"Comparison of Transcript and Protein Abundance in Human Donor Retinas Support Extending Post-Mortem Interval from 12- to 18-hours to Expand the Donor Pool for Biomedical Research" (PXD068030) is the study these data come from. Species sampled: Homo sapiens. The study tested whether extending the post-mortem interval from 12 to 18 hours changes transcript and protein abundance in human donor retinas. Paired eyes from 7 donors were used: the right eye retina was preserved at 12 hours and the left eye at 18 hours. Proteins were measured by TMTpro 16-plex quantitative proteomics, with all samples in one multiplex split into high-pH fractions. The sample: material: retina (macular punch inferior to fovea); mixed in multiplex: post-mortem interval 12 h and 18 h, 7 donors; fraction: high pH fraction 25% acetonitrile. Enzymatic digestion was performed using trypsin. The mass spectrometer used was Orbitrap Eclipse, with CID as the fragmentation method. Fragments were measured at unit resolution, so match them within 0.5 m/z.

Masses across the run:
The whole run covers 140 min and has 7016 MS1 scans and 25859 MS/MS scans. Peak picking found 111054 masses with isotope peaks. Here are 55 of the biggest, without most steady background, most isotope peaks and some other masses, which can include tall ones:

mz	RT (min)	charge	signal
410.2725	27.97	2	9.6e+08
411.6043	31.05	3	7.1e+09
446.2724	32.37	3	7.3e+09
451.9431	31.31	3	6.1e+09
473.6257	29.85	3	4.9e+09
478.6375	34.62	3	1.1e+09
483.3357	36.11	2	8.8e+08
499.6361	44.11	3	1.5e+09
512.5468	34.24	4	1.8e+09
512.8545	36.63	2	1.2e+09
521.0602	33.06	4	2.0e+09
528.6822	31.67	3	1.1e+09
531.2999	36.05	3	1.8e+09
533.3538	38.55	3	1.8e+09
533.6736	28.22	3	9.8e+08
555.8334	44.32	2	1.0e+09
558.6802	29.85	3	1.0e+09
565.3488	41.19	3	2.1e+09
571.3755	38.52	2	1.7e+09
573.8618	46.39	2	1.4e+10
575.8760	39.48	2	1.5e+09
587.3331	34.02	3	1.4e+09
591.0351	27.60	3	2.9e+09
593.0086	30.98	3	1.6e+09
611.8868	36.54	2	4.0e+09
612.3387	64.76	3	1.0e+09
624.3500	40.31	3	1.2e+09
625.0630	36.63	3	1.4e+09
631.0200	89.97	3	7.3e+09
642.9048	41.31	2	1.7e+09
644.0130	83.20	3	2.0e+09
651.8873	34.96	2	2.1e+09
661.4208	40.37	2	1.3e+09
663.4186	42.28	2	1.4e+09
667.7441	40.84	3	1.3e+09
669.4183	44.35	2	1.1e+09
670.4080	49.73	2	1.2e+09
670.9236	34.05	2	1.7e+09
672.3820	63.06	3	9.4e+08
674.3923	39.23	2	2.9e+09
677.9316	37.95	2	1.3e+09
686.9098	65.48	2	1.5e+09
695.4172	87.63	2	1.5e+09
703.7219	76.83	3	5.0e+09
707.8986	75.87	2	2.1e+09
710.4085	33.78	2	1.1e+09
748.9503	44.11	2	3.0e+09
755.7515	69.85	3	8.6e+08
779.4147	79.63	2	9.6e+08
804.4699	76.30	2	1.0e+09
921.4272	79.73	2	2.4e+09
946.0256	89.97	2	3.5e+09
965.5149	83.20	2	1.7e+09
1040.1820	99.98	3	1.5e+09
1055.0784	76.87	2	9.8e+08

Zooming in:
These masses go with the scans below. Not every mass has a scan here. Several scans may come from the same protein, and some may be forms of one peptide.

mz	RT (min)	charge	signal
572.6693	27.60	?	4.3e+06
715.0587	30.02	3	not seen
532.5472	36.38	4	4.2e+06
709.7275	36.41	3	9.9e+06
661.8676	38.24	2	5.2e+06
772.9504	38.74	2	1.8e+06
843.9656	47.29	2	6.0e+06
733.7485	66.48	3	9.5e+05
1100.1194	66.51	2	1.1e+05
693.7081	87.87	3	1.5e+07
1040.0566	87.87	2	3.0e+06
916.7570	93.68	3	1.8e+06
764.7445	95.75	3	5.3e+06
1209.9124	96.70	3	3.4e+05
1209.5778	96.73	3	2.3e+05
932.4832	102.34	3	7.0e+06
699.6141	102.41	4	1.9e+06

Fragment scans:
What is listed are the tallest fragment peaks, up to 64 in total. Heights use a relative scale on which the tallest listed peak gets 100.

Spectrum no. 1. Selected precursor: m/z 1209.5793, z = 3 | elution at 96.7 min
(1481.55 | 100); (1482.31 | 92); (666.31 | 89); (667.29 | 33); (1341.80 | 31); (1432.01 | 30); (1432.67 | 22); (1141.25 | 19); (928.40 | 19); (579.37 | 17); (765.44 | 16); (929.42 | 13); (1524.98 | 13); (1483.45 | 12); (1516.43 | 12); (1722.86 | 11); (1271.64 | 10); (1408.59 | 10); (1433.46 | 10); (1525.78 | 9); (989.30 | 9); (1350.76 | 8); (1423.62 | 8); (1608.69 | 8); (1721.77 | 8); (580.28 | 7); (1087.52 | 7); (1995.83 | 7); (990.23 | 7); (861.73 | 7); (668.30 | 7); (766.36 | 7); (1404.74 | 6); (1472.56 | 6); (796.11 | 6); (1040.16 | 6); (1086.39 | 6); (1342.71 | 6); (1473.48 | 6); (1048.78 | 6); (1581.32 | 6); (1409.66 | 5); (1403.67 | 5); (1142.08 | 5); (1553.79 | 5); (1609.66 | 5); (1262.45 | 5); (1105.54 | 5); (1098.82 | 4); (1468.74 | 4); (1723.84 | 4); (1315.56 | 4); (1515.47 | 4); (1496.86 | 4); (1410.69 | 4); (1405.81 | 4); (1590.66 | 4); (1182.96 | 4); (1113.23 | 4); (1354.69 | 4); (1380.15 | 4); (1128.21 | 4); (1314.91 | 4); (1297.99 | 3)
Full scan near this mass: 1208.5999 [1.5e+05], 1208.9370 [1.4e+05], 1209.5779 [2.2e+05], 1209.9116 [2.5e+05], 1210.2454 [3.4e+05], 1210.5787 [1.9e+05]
ID: (+304.21)-AM(+15.99)TPEQEETASLLSSVTQGMESAYVSPSGYR (0.90)
Protein: Rab GTPase-binding effector protein 1 (RABEP1, Q15276)
Peak identities: y5 579.37; y5 isotope 580.28; y6 666.31; y6 isotope 667.29; y7 765.44; y8 928.40; y8 isotope 929.42; y10 1086.39; b19++ 1141.25; y26-H2O++ 1380.15; y13 1403.67; b10 1408.59; b10 isotope 1409.66; b24++ 1432.01; b25++ 1481.55; b26++ 1524.98; b12-H2O 1590.66; b12 1608.69; b12 isotope 1609.66; b13 1721.77

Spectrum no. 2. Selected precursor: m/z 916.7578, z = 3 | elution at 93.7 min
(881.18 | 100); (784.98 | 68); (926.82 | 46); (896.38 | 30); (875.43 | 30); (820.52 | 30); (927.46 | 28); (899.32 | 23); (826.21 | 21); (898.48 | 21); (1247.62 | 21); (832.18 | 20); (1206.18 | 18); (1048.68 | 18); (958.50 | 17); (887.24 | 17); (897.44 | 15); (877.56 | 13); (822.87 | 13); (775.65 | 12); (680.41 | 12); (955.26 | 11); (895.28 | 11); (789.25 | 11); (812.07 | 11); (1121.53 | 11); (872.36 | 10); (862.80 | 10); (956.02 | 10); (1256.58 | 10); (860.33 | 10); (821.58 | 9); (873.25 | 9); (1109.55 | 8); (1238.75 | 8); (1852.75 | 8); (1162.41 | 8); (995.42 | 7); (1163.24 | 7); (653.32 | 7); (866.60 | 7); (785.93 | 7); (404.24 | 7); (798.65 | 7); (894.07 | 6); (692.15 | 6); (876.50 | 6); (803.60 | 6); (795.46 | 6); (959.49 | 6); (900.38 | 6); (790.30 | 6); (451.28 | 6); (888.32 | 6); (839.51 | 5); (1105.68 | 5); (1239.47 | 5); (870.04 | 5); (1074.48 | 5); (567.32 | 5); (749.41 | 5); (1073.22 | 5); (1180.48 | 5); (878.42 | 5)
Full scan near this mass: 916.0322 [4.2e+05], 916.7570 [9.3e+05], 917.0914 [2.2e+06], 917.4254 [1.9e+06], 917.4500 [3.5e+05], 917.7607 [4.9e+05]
ID: (+304.21)-VYIN(+0.98)YYDM(+15.99)NAANVGWNNSTFA (0.90)
Protein: Macrophage migration inhibitory factor (MIF, P14174)
Peak identities: b1 404.24; b2 567.32; y6 653.32; b3 680.41; b9++ 749.41; b10++ 784.98; b4 795.46; b11++ 820.52; y7 839.51; b12++ 877.56; y8 896.38; y8 isotope 897.44; b13++ 926.82; b14++ 955.26; b5 958.50; b5 isotope 959.49; y9 995.42; b15++ 1048.68; b16++ 1105.68; y10 1109.55; b6 1121.53; b17++ or y11-H2O 1162.41; y11 1180.48; b18++ 1206.18; b19-H2O++ 1247.62; b19++ 1256.58; b13 1852.75

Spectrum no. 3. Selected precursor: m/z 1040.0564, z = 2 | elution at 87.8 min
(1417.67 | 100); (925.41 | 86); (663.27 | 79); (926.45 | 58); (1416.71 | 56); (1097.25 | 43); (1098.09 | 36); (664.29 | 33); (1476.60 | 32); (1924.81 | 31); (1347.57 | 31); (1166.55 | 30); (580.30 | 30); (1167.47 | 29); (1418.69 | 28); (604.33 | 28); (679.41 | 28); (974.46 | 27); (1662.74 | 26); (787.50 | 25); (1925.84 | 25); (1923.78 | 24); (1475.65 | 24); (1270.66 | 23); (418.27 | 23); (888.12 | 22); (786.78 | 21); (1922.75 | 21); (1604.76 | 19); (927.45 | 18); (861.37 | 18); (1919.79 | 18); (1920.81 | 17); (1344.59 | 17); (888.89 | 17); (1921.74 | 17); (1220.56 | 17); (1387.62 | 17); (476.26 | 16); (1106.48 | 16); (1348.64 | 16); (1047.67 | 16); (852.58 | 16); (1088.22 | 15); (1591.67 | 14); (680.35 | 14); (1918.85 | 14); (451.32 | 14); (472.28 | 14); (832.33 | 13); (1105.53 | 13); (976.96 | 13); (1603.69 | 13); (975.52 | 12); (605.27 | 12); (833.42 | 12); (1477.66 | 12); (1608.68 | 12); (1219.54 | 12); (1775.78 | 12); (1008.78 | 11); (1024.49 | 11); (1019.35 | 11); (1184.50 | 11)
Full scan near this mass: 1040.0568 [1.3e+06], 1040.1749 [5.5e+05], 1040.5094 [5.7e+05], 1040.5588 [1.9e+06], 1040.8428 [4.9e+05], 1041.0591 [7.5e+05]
ID: (+304.21)-LADEQLSSVIQDMAVR (0.90)
Protein: sn-1-specific diacylglycerol lipase ABHD11 (ABHD11, Q8NFV4)
Peak identities: b1 418.27; y4 476.26; b3 604.33; b3 isotope 605.27; y7 832.33; b5 861.37; b6 974.46; b6 isotope 975.52; y10 1105.53; y13 1475.65; b12 1603.69

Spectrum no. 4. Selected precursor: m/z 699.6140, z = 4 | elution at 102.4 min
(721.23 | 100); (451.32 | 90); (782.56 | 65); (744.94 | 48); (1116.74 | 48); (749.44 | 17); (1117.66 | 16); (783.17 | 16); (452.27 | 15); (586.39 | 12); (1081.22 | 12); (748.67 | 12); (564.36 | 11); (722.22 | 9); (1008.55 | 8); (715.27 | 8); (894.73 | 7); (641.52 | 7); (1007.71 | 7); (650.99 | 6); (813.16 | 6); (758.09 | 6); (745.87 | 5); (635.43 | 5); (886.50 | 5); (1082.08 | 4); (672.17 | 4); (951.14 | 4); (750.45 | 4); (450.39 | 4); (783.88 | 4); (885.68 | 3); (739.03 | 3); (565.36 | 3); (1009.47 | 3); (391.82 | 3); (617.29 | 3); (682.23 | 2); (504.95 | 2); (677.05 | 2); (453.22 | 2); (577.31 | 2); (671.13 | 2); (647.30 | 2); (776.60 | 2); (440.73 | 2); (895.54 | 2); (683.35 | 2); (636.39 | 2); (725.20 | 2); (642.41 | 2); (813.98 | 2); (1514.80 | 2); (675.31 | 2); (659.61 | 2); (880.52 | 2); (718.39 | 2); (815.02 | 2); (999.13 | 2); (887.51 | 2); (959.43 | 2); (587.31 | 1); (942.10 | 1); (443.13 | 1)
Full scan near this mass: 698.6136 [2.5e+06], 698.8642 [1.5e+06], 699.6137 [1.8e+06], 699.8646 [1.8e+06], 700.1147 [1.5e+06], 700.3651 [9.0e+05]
ID: (+304.21)-SDLEMQYETLQEELM(+15.99)ALK(+304.21) (0.99)
Protein: Keratin, type I cytoskeletal 9 (KRT9, P35527) (or a close relative), a common contaminant
Peak identities: y4++ 391.82; y1 451.32; y1 isotope 452.27; y2 564.36; y2 isotope 565.36; y7++ 577.31; b7++ 586.39; y3 635.43; y3 isotope 636.39; y8++ 641.52; y10++ 748.67; b4 749.44; b4 isotope 750.45; b10++ 758.09; y4 782.56; y12-H2O++ 885.68; y12++ 894.73; b13++ 951.14; b6 1008.55; b6 isotope 1009.47; b15++ 1081.22; b16++ 1116.74; b10 1514.80

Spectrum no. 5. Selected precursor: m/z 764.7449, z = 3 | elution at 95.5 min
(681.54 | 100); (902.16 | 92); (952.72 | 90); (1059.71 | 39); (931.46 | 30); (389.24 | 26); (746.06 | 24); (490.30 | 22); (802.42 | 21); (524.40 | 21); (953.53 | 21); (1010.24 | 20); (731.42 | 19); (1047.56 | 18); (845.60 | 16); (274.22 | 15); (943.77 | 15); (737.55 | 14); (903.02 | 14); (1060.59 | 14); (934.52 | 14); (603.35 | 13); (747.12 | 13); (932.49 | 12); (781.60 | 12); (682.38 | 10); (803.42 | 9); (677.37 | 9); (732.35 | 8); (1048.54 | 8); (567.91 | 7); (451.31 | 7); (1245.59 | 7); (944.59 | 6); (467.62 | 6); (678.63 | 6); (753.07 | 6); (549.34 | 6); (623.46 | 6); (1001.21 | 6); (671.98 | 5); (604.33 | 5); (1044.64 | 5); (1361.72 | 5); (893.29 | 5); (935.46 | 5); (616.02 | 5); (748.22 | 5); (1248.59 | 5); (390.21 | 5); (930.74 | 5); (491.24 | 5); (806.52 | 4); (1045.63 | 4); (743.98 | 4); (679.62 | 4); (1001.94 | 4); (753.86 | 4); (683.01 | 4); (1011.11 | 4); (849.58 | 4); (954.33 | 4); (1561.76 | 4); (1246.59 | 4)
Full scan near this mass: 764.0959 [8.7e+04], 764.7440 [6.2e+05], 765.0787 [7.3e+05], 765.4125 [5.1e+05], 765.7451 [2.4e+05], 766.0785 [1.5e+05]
ID: (+304.21)-MIQEQISNLEAQITDVR (0.99)
Protein: Keratin, type I cytoskeletal 9 (KRT9, P35527) (or a close relative), a common contaminant
Peak identities: y2 274.22; y3 389.24; y3 isotope 390.21; y4 490.30; y4 isotope 491.24; b6++ 524.40; b2 549.34; y5 603.35; y5 isotope 604.33; b8-H2O++ 616.02; y11++ 623.46; b3 677.37; b9++ 681.54; y6 731.42; y6 isotope 732.35; y13++ 743.98; b10++ 746.06; b11++ 781.60; y7 802.42; y7 isotope 803.42; b4 806.52; b12++ 845.60; b13++ 902.16; y8 931.46; y8 isotope 932.49; b5 934.52; b5 isotope 935.46; b14-H2O++ 943.77; b14++ 952.72; b15-H2O++ 1001.21; b15++ 1010.24; y9 1044.64; y9 isotope 1045.63; b6 1047.56; b6 isotope 1048.54; b16++ 1059.71; y11 1245.59; y11 isotope 1246.59; b8 1248.59; b9 1361.72; b11 1561.76

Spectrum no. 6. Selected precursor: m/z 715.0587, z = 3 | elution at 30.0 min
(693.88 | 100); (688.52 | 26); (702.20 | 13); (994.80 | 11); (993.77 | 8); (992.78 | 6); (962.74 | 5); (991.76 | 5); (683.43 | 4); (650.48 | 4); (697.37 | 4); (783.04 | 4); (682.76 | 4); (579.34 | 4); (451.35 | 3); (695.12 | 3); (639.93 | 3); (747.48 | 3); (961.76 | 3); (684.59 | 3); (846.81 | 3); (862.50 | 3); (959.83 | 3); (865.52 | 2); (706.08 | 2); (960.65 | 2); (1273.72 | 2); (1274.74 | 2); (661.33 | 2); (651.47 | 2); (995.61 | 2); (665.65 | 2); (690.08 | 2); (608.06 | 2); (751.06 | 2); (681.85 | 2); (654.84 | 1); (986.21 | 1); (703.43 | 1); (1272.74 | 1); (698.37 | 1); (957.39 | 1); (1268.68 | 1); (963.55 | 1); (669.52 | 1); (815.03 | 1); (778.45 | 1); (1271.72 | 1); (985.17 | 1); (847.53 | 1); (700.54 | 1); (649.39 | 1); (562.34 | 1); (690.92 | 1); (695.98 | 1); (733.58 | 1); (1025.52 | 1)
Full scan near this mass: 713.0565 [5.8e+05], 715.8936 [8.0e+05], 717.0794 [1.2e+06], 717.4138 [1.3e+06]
ID: (+304.21)-M(+15.99)RPGVAC(+57.02)SVSQAQK(+304.21) (0.98)
Protein: Large ribosomal subunit protein uL6 (RPL9, P32969)
Peak identities: y1 451.35; y2 579.34; b9++ 639.93; y3 650.48; y3 isotope 651.47; b10++ 683.43; b3-NH3 688.52; b11++ 747.48; b12++ 783.04; y5 865.52

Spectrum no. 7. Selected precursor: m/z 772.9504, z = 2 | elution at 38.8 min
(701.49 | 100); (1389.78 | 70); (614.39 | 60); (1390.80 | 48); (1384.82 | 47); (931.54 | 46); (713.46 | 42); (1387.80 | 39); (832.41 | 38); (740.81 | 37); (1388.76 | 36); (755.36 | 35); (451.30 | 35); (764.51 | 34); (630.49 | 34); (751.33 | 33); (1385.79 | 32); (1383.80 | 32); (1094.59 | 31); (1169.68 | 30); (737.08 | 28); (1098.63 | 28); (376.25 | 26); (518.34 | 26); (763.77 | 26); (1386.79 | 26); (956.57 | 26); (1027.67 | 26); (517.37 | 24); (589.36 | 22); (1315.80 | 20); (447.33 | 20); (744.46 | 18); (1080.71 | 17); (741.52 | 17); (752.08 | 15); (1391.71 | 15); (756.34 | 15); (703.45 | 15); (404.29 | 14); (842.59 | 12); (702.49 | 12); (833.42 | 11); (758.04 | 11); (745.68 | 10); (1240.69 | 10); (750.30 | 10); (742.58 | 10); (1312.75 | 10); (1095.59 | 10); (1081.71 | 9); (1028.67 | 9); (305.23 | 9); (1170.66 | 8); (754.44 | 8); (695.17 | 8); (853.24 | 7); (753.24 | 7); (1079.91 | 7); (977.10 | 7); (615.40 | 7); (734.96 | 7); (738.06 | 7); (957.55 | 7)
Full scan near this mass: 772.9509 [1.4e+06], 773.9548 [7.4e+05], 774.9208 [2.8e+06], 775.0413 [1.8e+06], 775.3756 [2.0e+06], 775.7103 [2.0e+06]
ID: (+304.21)-AAAANEVYK(+304.21) (0.99)
Protein: Cytokine-like nuclear factor N-PAC (GLYR1, Q49A26)
Peak identities: b1 376.25; b2 447.33; y1 451.30; b3 518.34; b4 589.36; y2 614.39; y2 isotope 615.40; b5 703.45; y3 713.46; precursor-H2O++ 763.77; b6 832.41; b6 isotope 833.42; y4 842.59; b7 931.54; y5 956.57; y5 isotope 957.55; y6 1027.67; y6 isotope 1028.67; b8 1094.59; b8 isotope 1095.59; y7 1098.63; y8 1169.68; y8 isotope 1170.66

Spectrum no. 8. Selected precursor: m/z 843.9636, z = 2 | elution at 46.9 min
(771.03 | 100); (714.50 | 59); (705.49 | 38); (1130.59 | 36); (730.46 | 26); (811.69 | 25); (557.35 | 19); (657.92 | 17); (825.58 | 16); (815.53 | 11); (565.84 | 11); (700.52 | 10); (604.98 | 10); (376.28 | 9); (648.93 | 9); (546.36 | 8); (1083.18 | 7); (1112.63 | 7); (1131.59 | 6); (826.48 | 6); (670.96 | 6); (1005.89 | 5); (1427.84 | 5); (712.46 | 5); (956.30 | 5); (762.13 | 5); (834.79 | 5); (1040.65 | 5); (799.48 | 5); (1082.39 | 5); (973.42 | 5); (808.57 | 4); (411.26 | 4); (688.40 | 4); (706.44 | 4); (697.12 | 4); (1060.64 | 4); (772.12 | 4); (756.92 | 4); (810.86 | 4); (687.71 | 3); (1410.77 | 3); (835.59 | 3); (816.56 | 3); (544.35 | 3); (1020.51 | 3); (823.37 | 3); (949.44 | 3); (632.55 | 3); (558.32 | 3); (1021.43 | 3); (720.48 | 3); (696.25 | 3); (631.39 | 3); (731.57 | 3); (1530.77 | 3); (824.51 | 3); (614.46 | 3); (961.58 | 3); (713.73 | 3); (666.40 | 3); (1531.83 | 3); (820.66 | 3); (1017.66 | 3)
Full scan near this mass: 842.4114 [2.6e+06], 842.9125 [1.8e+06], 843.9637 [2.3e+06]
ID: no reliable match

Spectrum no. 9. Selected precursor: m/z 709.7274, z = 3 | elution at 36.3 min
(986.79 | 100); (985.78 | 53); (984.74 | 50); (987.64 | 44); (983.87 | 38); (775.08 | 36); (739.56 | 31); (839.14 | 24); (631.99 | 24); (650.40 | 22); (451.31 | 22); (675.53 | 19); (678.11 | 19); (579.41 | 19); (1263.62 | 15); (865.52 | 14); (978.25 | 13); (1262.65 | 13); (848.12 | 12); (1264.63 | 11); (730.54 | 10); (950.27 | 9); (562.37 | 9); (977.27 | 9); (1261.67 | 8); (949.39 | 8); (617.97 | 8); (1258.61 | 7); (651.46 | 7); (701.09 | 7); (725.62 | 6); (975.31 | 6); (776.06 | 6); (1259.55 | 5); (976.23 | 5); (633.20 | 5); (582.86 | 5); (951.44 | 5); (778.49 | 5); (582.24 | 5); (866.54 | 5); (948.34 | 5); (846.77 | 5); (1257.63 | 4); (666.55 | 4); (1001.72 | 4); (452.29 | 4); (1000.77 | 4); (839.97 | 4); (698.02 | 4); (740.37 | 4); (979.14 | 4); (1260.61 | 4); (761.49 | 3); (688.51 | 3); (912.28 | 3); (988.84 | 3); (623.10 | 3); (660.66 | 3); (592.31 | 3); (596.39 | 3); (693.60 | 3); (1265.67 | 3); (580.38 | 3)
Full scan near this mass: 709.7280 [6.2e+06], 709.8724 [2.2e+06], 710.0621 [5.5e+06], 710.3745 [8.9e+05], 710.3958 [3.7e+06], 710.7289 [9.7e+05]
Compared with scan 6, this peptide measures about 15.99 Da lighter. Recurring here: that scan's y1, y2, y3 and y5. Shifted by that mass, divided by the ion's charge: that scan's b9++ to 631.99, b10++ to 675.53, b11++ to 739.56, b12++ to 775.08.
ID: (+304.21)-MRPGVAC(+57.02)SVSQAQK(+304.21) (0.99)
Protein: Large ribosomal subunit protein uL6 (RPL9, P32969)
Peak identities: y1 451.31; y1 isotope 452.29; y2-NH3 562.37; y2 579.41; y2 isotope 580.38; b8++ 582.24; b2 592.31; b9++ 631.99; y3 650.40; y3 isotope 651.46; b10++ 675.53; b11-H2O++ 730.54; b11++ 739.56; y4-NH3 761.49; b12++ 775.08; y4 778.49; b13++ 839.14; y5 865.52; y5 isotope 866.54; b9 1262.65

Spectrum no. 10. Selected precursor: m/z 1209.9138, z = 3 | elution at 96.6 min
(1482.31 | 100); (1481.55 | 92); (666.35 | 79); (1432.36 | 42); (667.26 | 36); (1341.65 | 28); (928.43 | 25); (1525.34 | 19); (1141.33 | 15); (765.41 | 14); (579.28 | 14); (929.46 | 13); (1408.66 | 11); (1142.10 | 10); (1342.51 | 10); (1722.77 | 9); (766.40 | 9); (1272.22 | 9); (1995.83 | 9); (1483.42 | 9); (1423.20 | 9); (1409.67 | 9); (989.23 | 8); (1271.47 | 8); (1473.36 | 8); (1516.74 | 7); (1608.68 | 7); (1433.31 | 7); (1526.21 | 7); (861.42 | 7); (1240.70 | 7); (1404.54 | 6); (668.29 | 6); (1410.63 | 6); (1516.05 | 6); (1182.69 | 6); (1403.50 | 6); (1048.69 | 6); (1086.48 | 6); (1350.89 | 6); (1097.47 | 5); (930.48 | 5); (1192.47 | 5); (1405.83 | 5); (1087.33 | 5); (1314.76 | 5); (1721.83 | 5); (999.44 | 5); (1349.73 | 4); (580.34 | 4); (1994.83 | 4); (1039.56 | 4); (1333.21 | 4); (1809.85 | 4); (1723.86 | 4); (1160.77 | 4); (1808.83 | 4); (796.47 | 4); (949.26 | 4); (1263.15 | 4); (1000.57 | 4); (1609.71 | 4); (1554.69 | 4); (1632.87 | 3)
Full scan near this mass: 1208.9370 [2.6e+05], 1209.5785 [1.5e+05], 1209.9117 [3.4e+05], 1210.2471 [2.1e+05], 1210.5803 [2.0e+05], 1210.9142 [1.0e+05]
ID: (+304.21)-AM(+15.99)TPEQEETASLLSSVTQGMESAYVSPSGYR isolated at M+1 (0.75) or (+304.21)-AMTP(+15.99)EQEETASLLSSVTQGMESAYVSPSGYR isolated at M+1 (0.10) or something else (0.15)
Localization is not certain.
Protein: Rab GTPase-binding effector protein 1 (RABEP1, Q15276)
Peak identities (top candidate): y5 579.28; y5 isotope 580.34; y6 666.35; y6 isotope 667.26; y7 765.41; y8 928.43; y8 isotope 929.46; b16-H2O++ 989.23; y9 999.44; b17-H2O++ 1039.56; b17++ 1048.69; y10 1086.48; y10 isotope 1087.33; b19++ 1141.33; b22++ 1314.76; y13 1403.50; y13 isotope 1404.54; b10 1408.66; b10 isotope 1409.67; b25++ 1481.55; b12 1608.68; b12 isotope 1609.71; y15 1632.87; b13 1721.83; b14 1808.83; b14 isotope 1809.85

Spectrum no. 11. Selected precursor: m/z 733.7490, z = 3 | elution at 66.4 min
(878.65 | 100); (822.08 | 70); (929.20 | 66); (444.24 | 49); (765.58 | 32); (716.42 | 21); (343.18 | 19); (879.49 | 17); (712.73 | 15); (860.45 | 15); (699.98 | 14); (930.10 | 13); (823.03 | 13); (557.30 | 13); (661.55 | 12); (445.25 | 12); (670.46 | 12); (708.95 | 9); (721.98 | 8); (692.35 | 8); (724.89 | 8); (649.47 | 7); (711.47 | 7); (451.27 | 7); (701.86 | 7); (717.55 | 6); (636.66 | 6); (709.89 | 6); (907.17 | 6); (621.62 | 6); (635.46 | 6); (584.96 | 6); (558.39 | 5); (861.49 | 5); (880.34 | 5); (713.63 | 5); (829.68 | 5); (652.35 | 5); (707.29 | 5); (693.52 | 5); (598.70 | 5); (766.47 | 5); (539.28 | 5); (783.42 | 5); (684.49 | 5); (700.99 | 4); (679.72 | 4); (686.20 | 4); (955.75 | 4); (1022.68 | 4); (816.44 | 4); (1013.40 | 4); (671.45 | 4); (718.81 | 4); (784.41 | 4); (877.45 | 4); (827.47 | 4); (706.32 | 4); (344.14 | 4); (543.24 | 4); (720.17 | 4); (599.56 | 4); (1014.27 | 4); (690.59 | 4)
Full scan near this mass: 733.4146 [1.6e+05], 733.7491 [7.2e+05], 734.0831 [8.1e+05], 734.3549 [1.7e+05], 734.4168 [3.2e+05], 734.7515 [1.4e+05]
ID: (+304.21)-ASASAPAPASATEILLTPAR (0.99)
Protein: Integral membrane protein 2C (ITM2C, Q9NQX7)
Peak identities: y3 343.18; y4 444.24; y5-H2O 539.28; y5 557.30; y6-H2O 652.35; y13-H2O++ 661.55; y6 or y13++ 670.46; b5 692.35; b13-H2O++ 699.98; b13++ 708.95; b14++ 765.58; y7 783.42; b15++ 822.08; b7 860.45; b7 isotope 861.49; b16++ 878.65; b17++ 929.20

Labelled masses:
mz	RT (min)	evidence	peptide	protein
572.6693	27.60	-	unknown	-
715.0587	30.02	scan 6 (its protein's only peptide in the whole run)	(+304.21)-M(+15.99)RPGVAC(+57.02)SVSQAQK(+304.21)	RPL9 (rests on one peptide)
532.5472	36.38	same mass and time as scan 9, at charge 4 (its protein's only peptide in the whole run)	(+304.21)-MRPGVAC(+57.02)SVSQAQK(+304.21)	RPL9 (rests on one peptide)
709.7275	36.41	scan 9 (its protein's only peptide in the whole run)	(+304.21)-MRPGVAC(+57.02)SVSQAQK(+304.21)	RPL9 (rests on one peptide)
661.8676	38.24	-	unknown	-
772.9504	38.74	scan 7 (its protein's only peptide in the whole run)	(+304.21)-AAAANEVYK(+304.21)	GLYR1 (rests on one peptide)
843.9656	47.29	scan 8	unknown	-
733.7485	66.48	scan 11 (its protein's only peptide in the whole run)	(+304.21)-ASASAPAPASATEILLTPAR	ITM2C (rests on one peptide)
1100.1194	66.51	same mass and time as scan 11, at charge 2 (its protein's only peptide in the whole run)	(+304.21)-ASASAPAPASATEILLTPAR	ITM2C (rests on one peptide)
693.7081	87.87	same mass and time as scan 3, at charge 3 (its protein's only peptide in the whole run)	(+304.21)-LADEQLSSVIQDMAVR	ABHD11 (rests on one peptide)
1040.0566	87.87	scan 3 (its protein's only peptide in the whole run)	(+304.21)-LADEQLSSVIQDMAVR	ABHD11 (rests on one peptide)
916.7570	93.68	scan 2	(+304.21)-VYIN(+0.98)YYDM(+15.99)NAANVGWNNSTFA	MIF
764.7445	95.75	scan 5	(+304.21)-MIQEQISNLEAQITDVR	KRT9 (or a close relative), a contaminant
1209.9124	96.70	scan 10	(+304.21)-AM(+15.99)TPEQEETASLLSSVTQGMESAYVSPSGYR isolated at M+1 (site uncertain)	RABEP1
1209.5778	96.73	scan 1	(+304.21)-AM(+15.99)TPEQEETASLLSSVTQGMESAYVSPSGYR	RABEP1
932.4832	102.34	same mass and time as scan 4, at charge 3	(+304.21)-SDLEMQYETLQEELM(+15.99)ALK(+304.21)	KRT9 (or a close relative), a contaminant
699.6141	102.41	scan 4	(+304.21)-SDLEMQYETLQEELM(+15.99)ALK(+304.21)	KRT9 (or a close relative), a contaminant

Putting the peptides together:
- Scans 4 and 5: 2 peptides of Keratin, type I cytoskeletal 9 (KRT9, P35527), a common contaminant. These scans cover residues 272-289 and 411-427 of its 623 residues.